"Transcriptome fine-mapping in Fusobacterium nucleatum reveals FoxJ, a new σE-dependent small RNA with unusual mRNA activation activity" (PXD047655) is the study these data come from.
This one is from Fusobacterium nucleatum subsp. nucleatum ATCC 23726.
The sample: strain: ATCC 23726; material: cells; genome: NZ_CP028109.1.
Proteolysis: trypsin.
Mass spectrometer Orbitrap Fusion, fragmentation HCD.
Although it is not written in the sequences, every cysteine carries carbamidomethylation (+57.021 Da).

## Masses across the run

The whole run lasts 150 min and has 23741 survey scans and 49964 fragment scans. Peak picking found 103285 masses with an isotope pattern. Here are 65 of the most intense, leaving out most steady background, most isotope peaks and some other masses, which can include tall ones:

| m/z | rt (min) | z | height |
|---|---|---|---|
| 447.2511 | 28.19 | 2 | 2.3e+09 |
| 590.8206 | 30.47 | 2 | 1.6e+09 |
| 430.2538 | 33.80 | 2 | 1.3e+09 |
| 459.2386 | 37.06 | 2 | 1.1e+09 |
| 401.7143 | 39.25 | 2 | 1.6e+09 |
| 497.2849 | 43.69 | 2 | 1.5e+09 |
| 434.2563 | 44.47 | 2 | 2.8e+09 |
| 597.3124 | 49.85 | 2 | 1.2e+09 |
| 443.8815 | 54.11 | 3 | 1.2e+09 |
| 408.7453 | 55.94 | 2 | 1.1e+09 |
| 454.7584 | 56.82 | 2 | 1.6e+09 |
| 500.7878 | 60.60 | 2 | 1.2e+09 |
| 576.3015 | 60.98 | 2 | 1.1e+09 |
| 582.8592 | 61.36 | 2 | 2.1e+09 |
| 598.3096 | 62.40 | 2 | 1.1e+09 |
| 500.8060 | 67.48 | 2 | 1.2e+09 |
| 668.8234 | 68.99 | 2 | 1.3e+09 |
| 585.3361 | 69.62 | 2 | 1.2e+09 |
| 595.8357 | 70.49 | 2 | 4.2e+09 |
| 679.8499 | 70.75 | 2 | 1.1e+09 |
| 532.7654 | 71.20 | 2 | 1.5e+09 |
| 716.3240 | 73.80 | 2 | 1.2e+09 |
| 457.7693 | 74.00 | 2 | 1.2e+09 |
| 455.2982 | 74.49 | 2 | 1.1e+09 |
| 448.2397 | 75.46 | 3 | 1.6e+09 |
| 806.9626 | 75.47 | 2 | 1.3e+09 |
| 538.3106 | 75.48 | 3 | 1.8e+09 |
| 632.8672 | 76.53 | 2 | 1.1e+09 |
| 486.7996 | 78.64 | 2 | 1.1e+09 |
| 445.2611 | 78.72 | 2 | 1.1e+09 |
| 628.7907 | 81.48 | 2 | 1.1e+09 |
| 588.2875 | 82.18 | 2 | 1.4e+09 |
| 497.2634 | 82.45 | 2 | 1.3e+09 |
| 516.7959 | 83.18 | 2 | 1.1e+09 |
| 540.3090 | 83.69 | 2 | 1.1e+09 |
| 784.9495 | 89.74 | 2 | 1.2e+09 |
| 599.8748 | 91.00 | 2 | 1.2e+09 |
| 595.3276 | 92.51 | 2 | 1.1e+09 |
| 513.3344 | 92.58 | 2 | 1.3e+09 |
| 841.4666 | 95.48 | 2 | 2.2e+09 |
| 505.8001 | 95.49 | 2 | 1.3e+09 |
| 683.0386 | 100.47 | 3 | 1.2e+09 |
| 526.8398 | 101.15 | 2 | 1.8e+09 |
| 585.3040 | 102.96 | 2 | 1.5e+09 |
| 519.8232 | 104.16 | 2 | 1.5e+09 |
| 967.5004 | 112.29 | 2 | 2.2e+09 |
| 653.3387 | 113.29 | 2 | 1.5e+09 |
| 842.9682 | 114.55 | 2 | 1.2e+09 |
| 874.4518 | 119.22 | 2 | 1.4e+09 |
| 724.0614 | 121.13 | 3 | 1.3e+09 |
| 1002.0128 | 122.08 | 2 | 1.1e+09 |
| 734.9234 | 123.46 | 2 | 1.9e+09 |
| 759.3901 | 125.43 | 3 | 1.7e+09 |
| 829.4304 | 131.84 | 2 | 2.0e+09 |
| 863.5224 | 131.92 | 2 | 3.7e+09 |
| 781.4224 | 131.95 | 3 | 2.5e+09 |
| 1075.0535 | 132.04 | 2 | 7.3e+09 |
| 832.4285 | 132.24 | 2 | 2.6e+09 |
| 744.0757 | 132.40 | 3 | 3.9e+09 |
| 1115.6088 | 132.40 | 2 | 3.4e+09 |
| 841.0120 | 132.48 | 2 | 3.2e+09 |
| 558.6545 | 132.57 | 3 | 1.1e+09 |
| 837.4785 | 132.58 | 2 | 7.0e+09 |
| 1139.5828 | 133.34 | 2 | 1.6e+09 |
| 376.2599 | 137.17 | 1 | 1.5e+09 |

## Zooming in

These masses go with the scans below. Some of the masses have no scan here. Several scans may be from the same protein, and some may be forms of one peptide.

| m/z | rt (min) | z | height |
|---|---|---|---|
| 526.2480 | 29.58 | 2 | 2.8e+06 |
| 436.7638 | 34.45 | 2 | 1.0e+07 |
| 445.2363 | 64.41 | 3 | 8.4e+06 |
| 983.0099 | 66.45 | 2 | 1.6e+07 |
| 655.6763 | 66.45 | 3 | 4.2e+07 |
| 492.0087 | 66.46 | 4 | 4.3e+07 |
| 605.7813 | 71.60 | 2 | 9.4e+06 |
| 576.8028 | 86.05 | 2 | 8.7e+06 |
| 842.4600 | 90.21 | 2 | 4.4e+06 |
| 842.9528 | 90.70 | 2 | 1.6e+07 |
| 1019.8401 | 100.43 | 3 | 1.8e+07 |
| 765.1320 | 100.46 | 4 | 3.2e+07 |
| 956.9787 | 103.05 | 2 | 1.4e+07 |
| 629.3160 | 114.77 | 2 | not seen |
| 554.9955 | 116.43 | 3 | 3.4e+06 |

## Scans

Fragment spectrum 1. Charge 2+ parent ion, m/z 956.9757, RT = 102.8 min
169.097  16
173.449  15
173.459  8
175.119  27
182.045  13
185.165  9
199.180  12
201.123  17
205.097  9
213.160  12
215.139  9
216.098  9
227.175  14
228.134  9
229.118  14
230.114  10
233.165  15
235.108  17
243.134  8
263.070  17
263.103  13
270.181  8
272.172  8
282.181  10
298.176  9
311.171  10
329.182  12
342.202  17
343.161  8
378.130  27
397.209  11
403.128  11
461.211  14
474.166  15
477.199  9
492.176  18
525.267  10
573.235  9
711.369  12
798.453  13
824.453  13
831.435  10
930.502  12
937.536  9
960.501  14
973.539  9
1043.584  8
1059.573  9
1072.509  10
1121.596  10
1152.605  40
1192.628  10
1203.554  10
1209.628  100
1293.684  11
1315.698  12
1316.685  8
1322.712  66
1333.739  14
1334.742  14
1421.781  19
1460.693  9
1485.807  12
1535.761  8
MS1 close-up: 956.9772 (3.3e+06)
Suggested sequence: DM[Oxidation]TGAVLGPQEAYYIIR
Probability: 0.90
Other contenders: none
Ions assigned:
y1+ 175.12
y6+ 798.45
y9+ 1152.61
y10+ 1209.63
y11+ 1322.71
y12+ 1421.78
b2+ 263.07
b5+ 492.18
b4-H2O+ 403.13
b5-H2O+ 474.17
b6-H2O+ 573.24
internal GAV 228.13
internal TGA 230.11
internal VLG 270.18
internal TGAV 329.18

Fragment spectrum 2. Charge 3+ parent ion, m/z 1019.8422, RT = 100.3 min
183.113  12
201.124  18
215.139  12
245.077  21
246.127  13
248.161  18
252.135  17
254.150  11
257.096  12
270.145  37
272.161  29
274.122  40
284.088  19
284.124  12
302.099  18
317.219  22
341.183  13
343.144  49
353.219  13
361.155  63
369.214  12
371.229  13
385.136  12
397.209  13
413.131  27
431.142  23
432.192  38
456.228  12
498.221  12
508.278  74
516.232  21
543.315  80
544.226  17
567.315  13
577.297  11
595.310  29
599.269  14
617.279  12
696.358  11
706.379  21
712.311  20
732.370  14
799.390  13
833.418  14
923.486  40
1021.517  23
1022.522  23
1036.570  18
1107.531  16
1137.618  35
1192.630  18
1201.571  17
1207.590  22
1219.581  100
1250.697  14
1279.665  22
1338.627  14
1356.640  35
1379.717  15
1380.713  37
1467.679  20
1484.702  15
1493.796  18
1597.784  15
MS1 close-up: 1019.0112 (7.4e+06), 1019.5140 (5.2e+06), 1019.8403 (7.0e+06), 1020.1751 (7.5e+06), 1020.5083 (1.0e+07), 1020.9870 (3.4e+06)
Suggested sequence: LCSLAVSLGDTETLIQHPASMTHSPYTK
Probability: 0.99
Other contenders: none
Ions assigned:
y2+ 248.16
y4+ 508.28
y5+ 595.31
y6+ 732.37
y7+ 833.42
y11+ 1219.58
y12+ 1356.64
y13+ 1484.70
y14+ 1597.78
y14++ 799.39
y20++ 1107.53
y22++ 1207.59
b2+ 274.12
b3+ 361.16
y5-H2O+ 577.30
y11-H2O+ 1201.57
y12-H2O+ 1338.63
y13-NH3+ 1467.68
b3-H2O+ 343.14
b4-H2O+ 456.23
a2+ 246.13
internal SL-H2O 183.11
internal SL 201.12
internal TL 215.14
internal SLA-H2O 254.15
internal SLA 272.16
internal SLAV 371.23
internal CSLA 432.19

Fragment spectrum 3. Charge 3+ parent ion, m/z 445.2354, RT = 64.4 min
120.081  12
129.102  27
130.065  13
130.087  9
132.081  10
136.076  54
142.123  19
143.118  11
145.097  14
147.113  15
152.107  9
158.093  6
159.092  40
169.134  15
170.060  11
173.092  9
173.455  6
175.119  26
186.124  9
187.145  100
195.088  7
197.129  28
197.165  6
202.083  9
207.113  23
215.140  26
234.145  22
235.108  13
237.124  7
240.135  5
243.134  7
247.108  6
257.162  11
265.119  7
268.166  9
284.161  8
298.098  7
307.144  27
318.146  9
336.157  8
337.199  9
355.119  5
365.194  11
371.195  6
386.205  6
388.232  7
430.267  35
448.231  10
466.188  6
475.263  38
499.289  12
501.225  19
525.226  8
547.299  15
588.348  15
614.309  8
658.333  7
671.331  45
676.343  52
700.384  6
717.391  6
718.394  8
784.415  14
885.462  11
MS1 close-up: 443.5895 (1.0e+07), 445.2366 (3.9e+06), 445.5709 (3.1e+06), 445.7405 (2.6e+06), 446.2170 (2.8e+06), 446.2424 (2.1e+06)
Suggested sequence: LTAYTIGLGHCK
Probability: 0.99
Other contenders: none
Ions assigned:
y1+ 147.11
y2+ 307.14
y4+ 501.23
y5+ 614.31
y6+ 671.33
y7+ 784.42
y8+ 885.46
b2+ 215.14
y1-H2O+ 129.10
y1-NH3+ 130.09
b2-H2O+ 197.13
b3-H2O+ 268.17
a2+ 187.15
internal TAY-H2O 318.15
internal TAY 336.16
internal GHC 355.12
internal GLGH 365.19
imm Y 136.08

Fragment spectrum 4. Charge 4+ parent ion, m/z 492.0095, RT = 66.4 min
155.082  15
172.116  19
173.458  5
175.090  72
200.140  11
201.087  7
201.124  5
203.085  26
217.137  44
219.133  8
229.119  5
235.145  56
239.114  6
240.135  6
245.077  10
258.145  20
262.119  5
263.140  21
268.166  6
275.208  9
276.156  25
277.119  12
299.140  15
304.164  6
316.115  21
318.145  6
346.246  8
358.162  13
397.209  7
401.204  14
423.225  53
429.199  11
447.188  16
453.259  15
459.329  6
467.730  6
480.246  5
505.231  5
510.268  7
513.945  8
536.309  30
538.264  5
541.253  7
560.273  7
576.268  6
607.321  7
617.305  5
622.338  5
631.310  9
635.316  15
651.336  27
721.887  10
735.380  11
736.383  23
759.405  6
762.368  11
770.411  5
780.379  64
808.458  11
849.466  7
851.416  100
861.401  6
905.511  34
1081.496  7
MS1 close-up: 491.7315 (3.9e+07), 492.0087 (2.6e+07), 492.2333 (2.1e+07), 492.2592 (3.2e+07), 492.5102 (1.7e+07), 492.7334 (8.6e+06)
Suggested sequence: VYYPGLETHPGYEIAKK
Probability: 0.99
Other contenders: none
Ions assigned:
y2+ 275.21
y3+ 346.25
y4+ 459.33
y7+ 808.46
y8+ 905.51
y8++ 453.26
y13++ 721.89
y14++ 770.41
y14+++ 513.95
b2+ 263.14
a2+ 235.15
Likely interfering peptide: MAEDIFEK, 2+, precursor 491.73. Ions: b2+ 203.09, y2+ 276.16, y3+ 423.23, y4+ 536.31, y5+ 651.34, y6+ 780.38, y7+ 851.42

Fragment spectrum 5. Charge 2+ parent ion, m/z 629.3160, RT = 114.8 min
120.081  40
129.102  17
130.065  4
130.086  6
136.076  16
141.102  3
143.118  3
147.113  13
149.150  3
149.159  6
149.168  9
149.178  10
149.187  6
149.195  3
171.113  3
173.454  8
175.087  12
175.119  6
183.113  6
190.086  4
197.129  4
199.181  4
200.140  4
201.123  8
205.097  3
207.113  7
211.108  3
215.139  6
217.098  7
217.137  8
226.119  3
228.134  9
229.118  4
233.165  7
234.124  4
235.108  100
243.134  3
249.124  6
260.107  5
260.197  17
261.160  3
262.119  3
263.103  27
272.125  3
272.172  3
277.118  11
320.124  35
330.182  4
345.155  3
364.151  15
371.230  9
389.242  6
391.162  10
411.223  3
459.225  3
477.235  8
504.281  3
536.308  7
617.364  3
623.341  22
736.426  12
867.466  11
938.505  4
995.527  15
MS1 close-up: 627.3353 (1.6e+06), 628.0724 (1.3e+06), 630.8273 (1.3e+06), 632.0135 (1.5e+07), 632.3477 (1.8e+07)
Suggested sequence: DFGAMISFELK
Probability: 0.99
Other contenders: none
Ions assigned:
y1+ 147.11
y2+ 260.20
y3+ 389.24
y4+ 536.31
y5+ 623.34
y6+ 736.43
y7+ 867.47
y8+ 938.51
y9+ 995.53
b2+ 263.10
b3+ 320.12
b4+ 391.16
y1-H2O+ 129.10
y1-NH3+ 130.09
y3-H2O+ 371.23
a2+ 235.11
internal IS-H2O 183.11
internal IS 201.12
internal FG 205.10
internal EL-CO 215.14
internal EL 243.13
internal FE-CO 249.12
internal GAM 260.11
internal FE 277.12
internal SFE 364.15
internal ISFE 477.24
imm F 120.08

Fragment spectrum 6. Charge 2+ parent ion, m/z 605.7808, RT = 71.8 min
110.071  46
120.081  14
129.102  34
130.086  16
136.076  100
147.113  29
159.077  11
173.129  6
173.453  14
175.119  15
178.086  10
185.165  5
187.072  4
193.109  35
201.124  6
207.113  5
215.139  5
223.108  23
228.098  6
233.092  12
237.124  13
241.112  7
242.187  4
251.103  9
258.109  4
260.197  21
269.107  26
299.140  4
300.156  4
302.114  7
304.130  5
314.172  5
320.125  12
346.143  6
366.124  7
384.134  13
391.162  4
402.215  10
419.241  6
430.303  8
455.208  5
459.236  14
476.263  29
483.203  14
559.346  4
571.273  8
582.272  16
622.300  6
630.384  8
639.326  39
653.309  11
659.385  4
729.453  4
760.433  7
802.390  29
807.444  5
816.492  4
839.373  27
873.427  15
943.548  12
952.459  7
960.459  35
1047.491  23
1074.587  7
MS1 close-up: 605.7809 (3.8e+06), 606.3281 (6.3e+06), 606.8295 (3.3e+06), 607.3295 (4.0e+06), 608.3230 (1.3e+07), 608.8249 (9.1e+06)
Suggested sequence: YSSAYYGPFR
Probability: 0.99
Other contenders: none
Ions assigned:
y1+ 175.12
y3+ 419.24
y4+ 476.26
y5+ 639.33
y6+ 802.39
y7+ 873.43
y8+ 960.46
y9+ 1047.49
b2+ 251.10
y3-NH3+ 402.22
y4-NH3+ 459.24
y5-NH3+ 622.30
b2-H2O+ 233.09
b3-H2O+ 320.13
b4-H2O+ 391.16
a2+ 223.11
internal SA 159.08
imm F 120.08
imm Y 136.08
Likely interfering peptide: HMDVVAEGIIK, 2+, precursor 606.33. Ions: y1+ 147.11, y2+ 260.20, b2+ 269.11, b3+ 384.13, y4+ 430.30, b4+ 483.20, y5+ 559.35, b5+ 582.27, y6+ 630.38, b6+ 653.31, y7+ 729.45, b8+ 839.37, y9+ 943.55, b9+ 952.46, y10+ 1074.59

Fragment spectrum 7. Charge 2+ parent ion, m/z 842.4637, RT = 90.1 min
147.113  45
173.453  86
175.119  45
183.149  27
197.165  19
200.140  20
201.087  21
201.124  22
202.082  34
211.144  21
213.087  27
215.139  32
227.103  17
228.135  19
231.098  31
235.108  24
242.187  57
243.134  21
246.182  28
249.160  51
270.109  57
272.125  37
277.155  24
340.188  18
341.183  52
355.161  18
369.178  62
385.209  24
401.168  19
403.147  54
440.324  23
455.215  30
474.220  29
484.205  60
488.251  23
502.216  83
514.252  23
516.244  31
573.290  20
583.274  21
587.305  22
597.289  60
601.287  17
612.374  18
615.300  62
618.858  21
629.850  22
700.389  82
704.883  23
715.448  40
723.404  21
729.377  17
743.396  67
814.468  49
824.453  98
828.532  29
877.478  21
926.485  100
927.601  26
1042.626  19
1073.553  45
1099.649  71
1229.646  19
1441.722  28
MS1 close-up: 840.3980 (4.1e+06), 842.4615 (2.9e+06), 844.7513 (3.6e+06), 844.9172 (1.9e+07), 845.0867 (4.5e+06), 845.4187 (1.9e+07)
Suggested sequence: YLNGHGDVIAGLVVTR
Probability: 0.99
Other contenders: none
Ions assigned:
y1+ 175.12
y7+ 715.45
y8+ 828.53
y9+ 927.60
y10+ 1042.63
y11+ 1099.65
y12++ 618.86
b2+ 277.16
b14++ 704.88
a2+ 249.16

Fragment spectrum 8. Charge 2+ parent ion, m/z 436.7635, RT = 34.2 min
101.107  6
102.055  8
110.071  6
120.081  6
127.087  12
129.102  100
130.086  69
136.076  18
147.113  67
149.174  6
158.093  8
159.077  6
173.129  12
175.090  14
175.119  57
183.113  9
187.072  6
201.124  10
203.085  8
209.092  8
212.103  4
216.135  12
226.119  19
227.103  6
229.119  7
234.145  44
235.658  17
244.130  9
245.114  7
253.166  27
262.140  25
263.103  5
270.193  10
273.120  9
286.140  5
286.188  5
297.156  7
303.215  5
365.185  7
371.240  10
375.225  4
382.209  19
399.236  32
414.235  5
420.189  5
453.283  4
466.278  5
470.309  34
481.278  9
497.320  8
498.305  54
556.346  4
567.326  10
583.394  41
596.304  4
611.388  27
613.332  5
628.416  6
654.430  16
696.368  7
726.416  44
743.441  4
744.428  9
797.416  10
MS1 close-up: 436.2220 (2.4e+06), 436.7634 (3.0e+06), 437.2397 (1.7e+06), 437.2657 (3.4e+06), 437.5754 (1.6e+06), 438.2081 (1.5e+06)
Suggested sequence: IREVLDK
Probability: 0.98
Other contenders: none
Ions assigned:
y1+ 147.11
y2+ 262.14
y3+ 375.23
b2+ 270.19
b3+ 399.24
b4+ 498.31
b5+ 611.39
b6+ 726.42
y1-H2O+ 129.10
y1-NH3+ 130.09
y2-H2O+ 244.13
y2-NH3+ 245.11
b2-NH3+ 253.17
b3-NH3+ 382.21
b4-NH3+ 481.28
a3+ 371.24
a4+ 470.31
a5+ 583.39
imm K 101.11
imm E 102.06

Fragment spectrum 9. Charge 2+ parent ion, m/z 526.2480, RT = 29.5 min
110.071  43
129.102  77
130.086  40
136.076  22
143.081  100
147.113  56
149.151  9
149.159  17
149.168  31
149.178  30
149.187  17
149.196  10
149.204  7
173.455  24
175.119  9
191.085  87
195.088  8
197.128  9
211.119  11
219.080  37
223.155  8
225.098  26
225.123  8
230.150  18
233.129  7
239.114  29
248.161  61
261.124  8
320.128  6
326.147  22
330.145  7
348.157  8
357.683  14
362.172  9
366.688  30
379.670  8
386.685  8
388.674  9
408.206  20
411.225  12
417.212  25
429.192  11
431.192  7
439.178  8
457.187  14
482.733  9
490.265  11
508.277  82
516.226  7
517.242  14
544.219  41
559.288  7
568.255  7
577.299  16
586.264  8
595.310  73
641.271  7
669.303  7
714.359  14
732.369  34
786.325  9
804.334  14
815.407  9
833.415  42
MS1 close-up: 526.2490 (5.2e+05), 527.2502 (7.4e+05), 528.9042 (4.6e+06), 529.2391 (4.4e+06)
Relative to scan 2, the neutral mass is about 2006.02 Da lighter. Shared peaks include that scan's y2+, y4+, y5+, y6+ and y7+.
Suggested sequence: SMTHSPYTK
Probability: 0.99
Other contenders: none
Ions assigned:
y1+ 147.11
y2+ 248.16
y3+ 411.23
y4+ 508.28
y5+ 595.31
y6+ 732.37
y6++ 366.69
y7+ 833.42
y7++ 417.21
y8++ 482.73
b2+ 219.08
b3+ 320.13
b4+ 457.19
b5+ 544.22
b6+ 641.27
b7+ 804.33
y1-H2O+ 129.10
y1-NH3+ 130.09
y2-H2O+ 230.15
y4-H2O+ 490.27
y5-H2O+ 577.30
y6-H2O+ 714.36
y6-H2O++ 357.68
y7-H2O+ 815.41
y7-H2O++ 408.21
b4-H2O+ 439.18
b7-H2O+ 786.33
a2+ 191.09
a4+ 429.19
a5+ 516.23
precursor-H2O++ 517.24
internal TH-CO 211.12
internal HS 225.10
internal PY-CO 233.13
internal TH 239.11
internal PY 261.12
internal THS 326.15
internal SPY-H2O 330.15
internal SPY 348.16
internal PYT 362.17
imm H 110.07
imm Y 136.08

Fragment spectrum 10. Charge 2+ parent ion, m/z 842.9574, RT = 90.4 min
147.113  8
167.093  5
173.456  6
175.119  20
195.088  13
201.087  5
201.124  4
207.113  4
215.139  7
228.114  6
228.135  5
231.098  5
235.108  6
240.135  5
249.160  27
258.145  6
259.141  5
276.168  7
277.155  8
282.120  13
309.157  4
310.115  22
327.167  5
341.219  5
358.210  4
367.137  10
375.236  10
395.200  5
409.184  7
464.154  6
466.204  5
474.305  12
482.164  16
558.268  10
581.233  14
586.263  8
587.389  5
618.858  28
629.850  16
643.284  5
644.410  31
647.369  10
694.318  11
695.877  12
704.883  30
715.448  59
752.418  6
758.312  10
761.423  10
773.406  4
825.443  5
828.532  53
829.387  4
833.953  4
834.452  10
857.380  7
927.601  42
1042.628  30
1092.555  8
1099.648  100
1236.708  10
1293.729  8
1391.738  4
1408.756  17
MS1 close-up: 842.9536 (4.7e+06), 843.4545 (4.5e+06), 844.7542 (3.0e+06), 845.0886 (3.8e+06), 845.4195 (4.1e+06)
Relative to scan 7, the neutral mass is about 0.99 Da heavier. Recurring here: scan 7's b2+, y1+, y7+, y8+, y9+, y10+, y11+ and y12++.
Suggested sequence: YLN[Deamidated]GHGDVIAGLVVTR
Probability: 0.99
Other contenders: none
Ions assigned:
y1+ 175.12
y2+ 276.17
y3+ 375.24
y4+ 474.31
y5+ 587.39
y6+ 644.41
y7+ 715.45
y8+ 828.53
y9+ 927.60
y10+ 1042.63
y11+ 1099.65
y12+ 1236.71
y12++ 618.86
y13+ 1293.73
y13++ 647.37
y14+ 1408.76
y14++ 704.88
y15++ 761.42
b2+ 277.16
b5+ 586.26
b6+ 643.28
b7+ 758.31
b8+ 857.38
y3-NH3+ 358.21
y14-H2O++ 695.88
y15-H2O++ 752.42
b14-H2O+ 1391.74
a2+ 249.16
a5+ 558.27
a8+ 829.39
precursor-H2O++ 833.95
internal GH-CO 167.09
internal GH 195.09
internal VT 201.12
internal N[Deamidated]GH 310.12
internal VIAG 341.22
internal N[Deamidated]GHG 367.14
internal HGDV 409.18

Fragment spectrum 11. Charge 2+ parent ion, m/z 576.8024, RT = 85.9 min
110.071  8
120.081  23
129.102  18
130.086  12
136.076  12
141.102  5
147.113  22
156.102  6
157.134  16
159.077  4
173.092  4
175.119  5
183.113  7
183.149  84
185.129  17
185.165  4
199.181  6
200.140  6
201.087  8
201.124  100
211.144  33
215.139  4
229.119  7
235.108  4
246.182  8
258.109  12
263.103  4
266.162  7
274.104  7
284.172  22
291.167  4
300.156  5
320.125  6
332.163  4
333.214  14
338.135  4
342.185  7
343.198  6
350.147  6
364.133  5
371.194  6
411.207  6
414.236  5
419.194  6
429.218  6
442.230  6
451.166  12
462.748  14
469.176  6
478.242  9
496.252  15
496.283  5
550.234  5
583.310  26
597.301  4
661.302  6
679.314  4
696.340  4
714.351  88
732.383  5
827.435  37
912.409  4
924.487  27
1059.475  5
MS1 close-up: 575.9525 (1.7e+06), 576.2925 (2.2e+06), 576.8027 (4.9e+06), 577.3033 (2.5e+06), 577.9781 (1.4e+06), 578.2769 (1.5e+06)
Suggested sequence: DIPIMSYSVK
Probability: 0.99
Other contenders: none
Ions assigned:
y1+ 147.11
y2+ 246.18
y3+ 333.21
y5+ 583.31
y6+ 714.35
y7+ 827.44
y8+ 924.49
y8++ 462.75
b2+ 229.12
y1-H2O+ 129.10
y1-NH3+ 130.09
y6-H2O+ 696.34
a2+ 201.12
internal IP-CO 183.15
internal IP 211.14
internal SYS-H2O 320.13
internal IMS 332.16
internal SYS 338.14
internal PIM 342.19
internal PIMS 429.22
internal MSYS 469.18
internal PIMSYS 679.31
imm Y 136.08

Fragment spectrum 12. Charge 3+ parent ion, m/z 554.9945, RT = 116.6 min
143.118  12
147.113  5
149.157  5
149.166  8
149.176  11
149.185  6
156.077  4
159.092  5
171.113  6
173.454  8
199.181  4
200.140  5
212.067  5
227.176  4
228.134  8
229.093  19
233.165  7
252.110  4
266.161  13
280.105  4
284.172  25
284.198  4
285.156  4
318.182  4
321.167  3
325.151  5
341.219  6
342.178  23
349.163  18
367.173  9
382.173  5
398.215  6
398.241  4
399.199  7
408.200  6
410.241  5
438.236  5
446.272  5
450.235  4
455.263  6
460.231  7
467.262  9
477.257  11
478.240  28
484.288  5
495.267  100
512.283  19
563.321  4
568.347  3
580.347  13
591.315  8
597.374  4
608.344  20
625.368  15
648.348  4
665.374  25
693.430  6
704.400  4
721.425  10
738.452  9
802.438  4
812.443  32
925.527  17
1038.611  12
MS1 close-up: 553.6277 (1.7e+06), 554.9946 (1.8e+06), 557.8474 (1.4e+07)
Suggested sequence: LGINNILLFGIPNHK
Probability: 0.99
Other contenders: none
Ions assigned:
y1+ 147.11
y2+ 284.17
y3+ 398.22
y4+ 495.27
y6+ 665.37
y7+ 812.44
y8+ 925.53
y9+ 1038.61
b2+ 171.11
b3+ 284.20
b4+ 398.24
b5+ 512.28
b6+ 625.37
b7+ 738.45
y2-H2O+ 266.16
y4-H2O+ 477.26
y4-NH3+ 478.24
y6-NH3+ 648.35
b7-NH3+ 721.43
a2+ 143.12
a5+ 484.29
a6+ 597.37
internal IL-CO 199.18
internal IN-CO 200.14
internal IL 227.18
internal IN 228.13
internal NN 229.09
internal NH 252.11
internal GIN 285.16
internal LFG 318.18
internal NIL 341.22
internal INN 342.18
internal PNH 349.16
internal GINN 399.20
internal INNI 455.26

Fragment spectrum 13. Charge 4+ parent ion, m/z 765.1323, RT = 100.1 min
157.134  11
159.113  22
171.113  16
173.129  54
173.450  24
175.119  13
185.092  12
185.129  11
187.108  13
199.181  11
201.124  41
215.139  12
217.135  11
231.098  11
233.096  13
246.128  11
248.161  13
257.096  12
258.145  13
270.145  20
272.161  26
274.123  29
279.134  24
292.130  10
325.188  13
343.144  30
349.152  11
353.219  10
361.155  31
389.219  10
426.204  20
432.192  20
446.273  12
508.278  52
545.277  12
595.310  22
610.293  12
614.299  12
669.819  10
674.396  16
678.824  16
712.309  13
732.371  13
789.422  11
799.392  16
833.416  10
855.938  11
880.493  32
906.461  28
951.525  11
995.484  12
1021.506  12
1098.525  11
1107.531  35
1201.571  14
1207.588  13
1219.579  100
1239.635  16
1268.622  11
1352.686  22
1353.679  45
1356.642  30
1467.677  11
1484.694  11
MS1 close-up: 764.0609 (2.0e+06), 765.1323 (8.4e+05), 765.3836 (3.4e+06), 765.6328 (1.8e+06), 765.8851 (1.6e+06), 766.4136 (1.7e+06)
Same neutral mass as scan 2, at another charge and at about the same time. The peaks in common include that scan's y6+, y7+, y11+, y12+, y13+, y14++, y20++ and y22++.
Suggested sequence: LCSLAVSLGDTETLIQHPASMTHSPYTK
Probability: 0.99
Other contenders: none
Ions assigned:
y2+ 248.16
y4+ 508.28
y5+ 595.31
y6+ 732.37
y7+ 833.42
y11+ 1219.58
y11++ 610.29
y12+ 1356.64
y12++ 678.82
y13+ 1484.69
y14++ 799.39
y15++ 855.94
y16++ 906.46
y18++ 1021.51
y20++ 1107.53
y22++ 1207.59
b2+ 274.12
b3+ 361.16
b5+ 545.28
y11-H2O+ 1201.57
y12-H2O++ 669.82
y13-NH3+ 1467.68
y20-H2O++ 1098.53
b3-H2O+ 343.14
a2+ 246.13
internal LA-CO 157.13
internal VS-CO 159.11
internal AV 171.11
internal SL-CO 173.13
internal SP 185.09
internal LA 185.13
internal VS 187.11
internal SL 201.12
internal TL 215.14
internal TE 231.10
internal MT 233.10
internal AVS 258.15
internal SLA 272.16
internal CSLA 432.19

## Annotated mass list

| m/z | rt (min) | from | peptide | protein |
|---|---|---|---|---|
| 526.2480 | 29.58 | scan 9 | SMTHSPYTK | FN1419 |
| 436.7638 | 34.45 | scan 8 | IREVLDK | hemB |
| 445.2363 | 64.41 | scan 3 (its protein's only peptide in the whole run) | LTAYTIGLGHCK | Flavodoxin-like domain-containing protein (D5RER7) (rests on one peptide) |
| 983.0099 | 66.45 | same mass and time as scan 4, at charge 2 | VYYPGLETHPGYEIAKK | FN1419 |
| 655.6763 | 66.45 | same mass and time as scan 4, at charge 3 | VYYPGLETHPGYEIAKK | FN1419 |
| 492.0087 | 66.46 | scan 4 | VYYPGLETHPGYEIAKK | FN1419 |
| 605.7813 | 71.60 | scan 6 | YSSAYYGPFR | hemB |
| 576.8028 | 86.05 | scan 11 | DIPIMSYSVK | hemB |
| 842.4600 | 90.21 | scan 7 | YLNGHGDVIAGLVVTR | FN1419 |
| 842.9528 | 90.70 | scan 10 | YLN[Deamidated]GHGDVIAGLVVTR | FN1419 |
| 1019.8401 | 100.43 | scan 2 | LCSLAVSLGDTETLIQHPASMTHSPYTK | FN1419 |
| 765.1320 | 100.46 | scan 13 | LCSLAVSLGDTETLIQHPASMTHSPYTK | FN1419 |
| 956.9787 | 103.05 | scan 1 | DM[Oxidation]TGAVLGPQEAYYIIR | FN1419 |
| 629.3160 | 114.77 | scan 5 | DFGAMISFELK | FN1419 |
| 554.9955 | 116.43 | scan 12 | LGINNILLFGIPNHK | hemB |

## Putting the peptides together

- Scans 1, 2, 4, 5, 7, 9, 10 and 13: 6 peptides of L-methionine gamma-lyase (FN1419, Q8RDT4). These scans cover residues 210-225, 239-255, 287-303, 307-317 and 332-359 of its 395 residues.
- Scans 6, 8, 11 and 12: 4 peptides of Delta-aminolevulinic acid dehydratase (hemB, D5RD86). These scans cover residues 68-82, 173-179 and 184-203 of its 322 residues.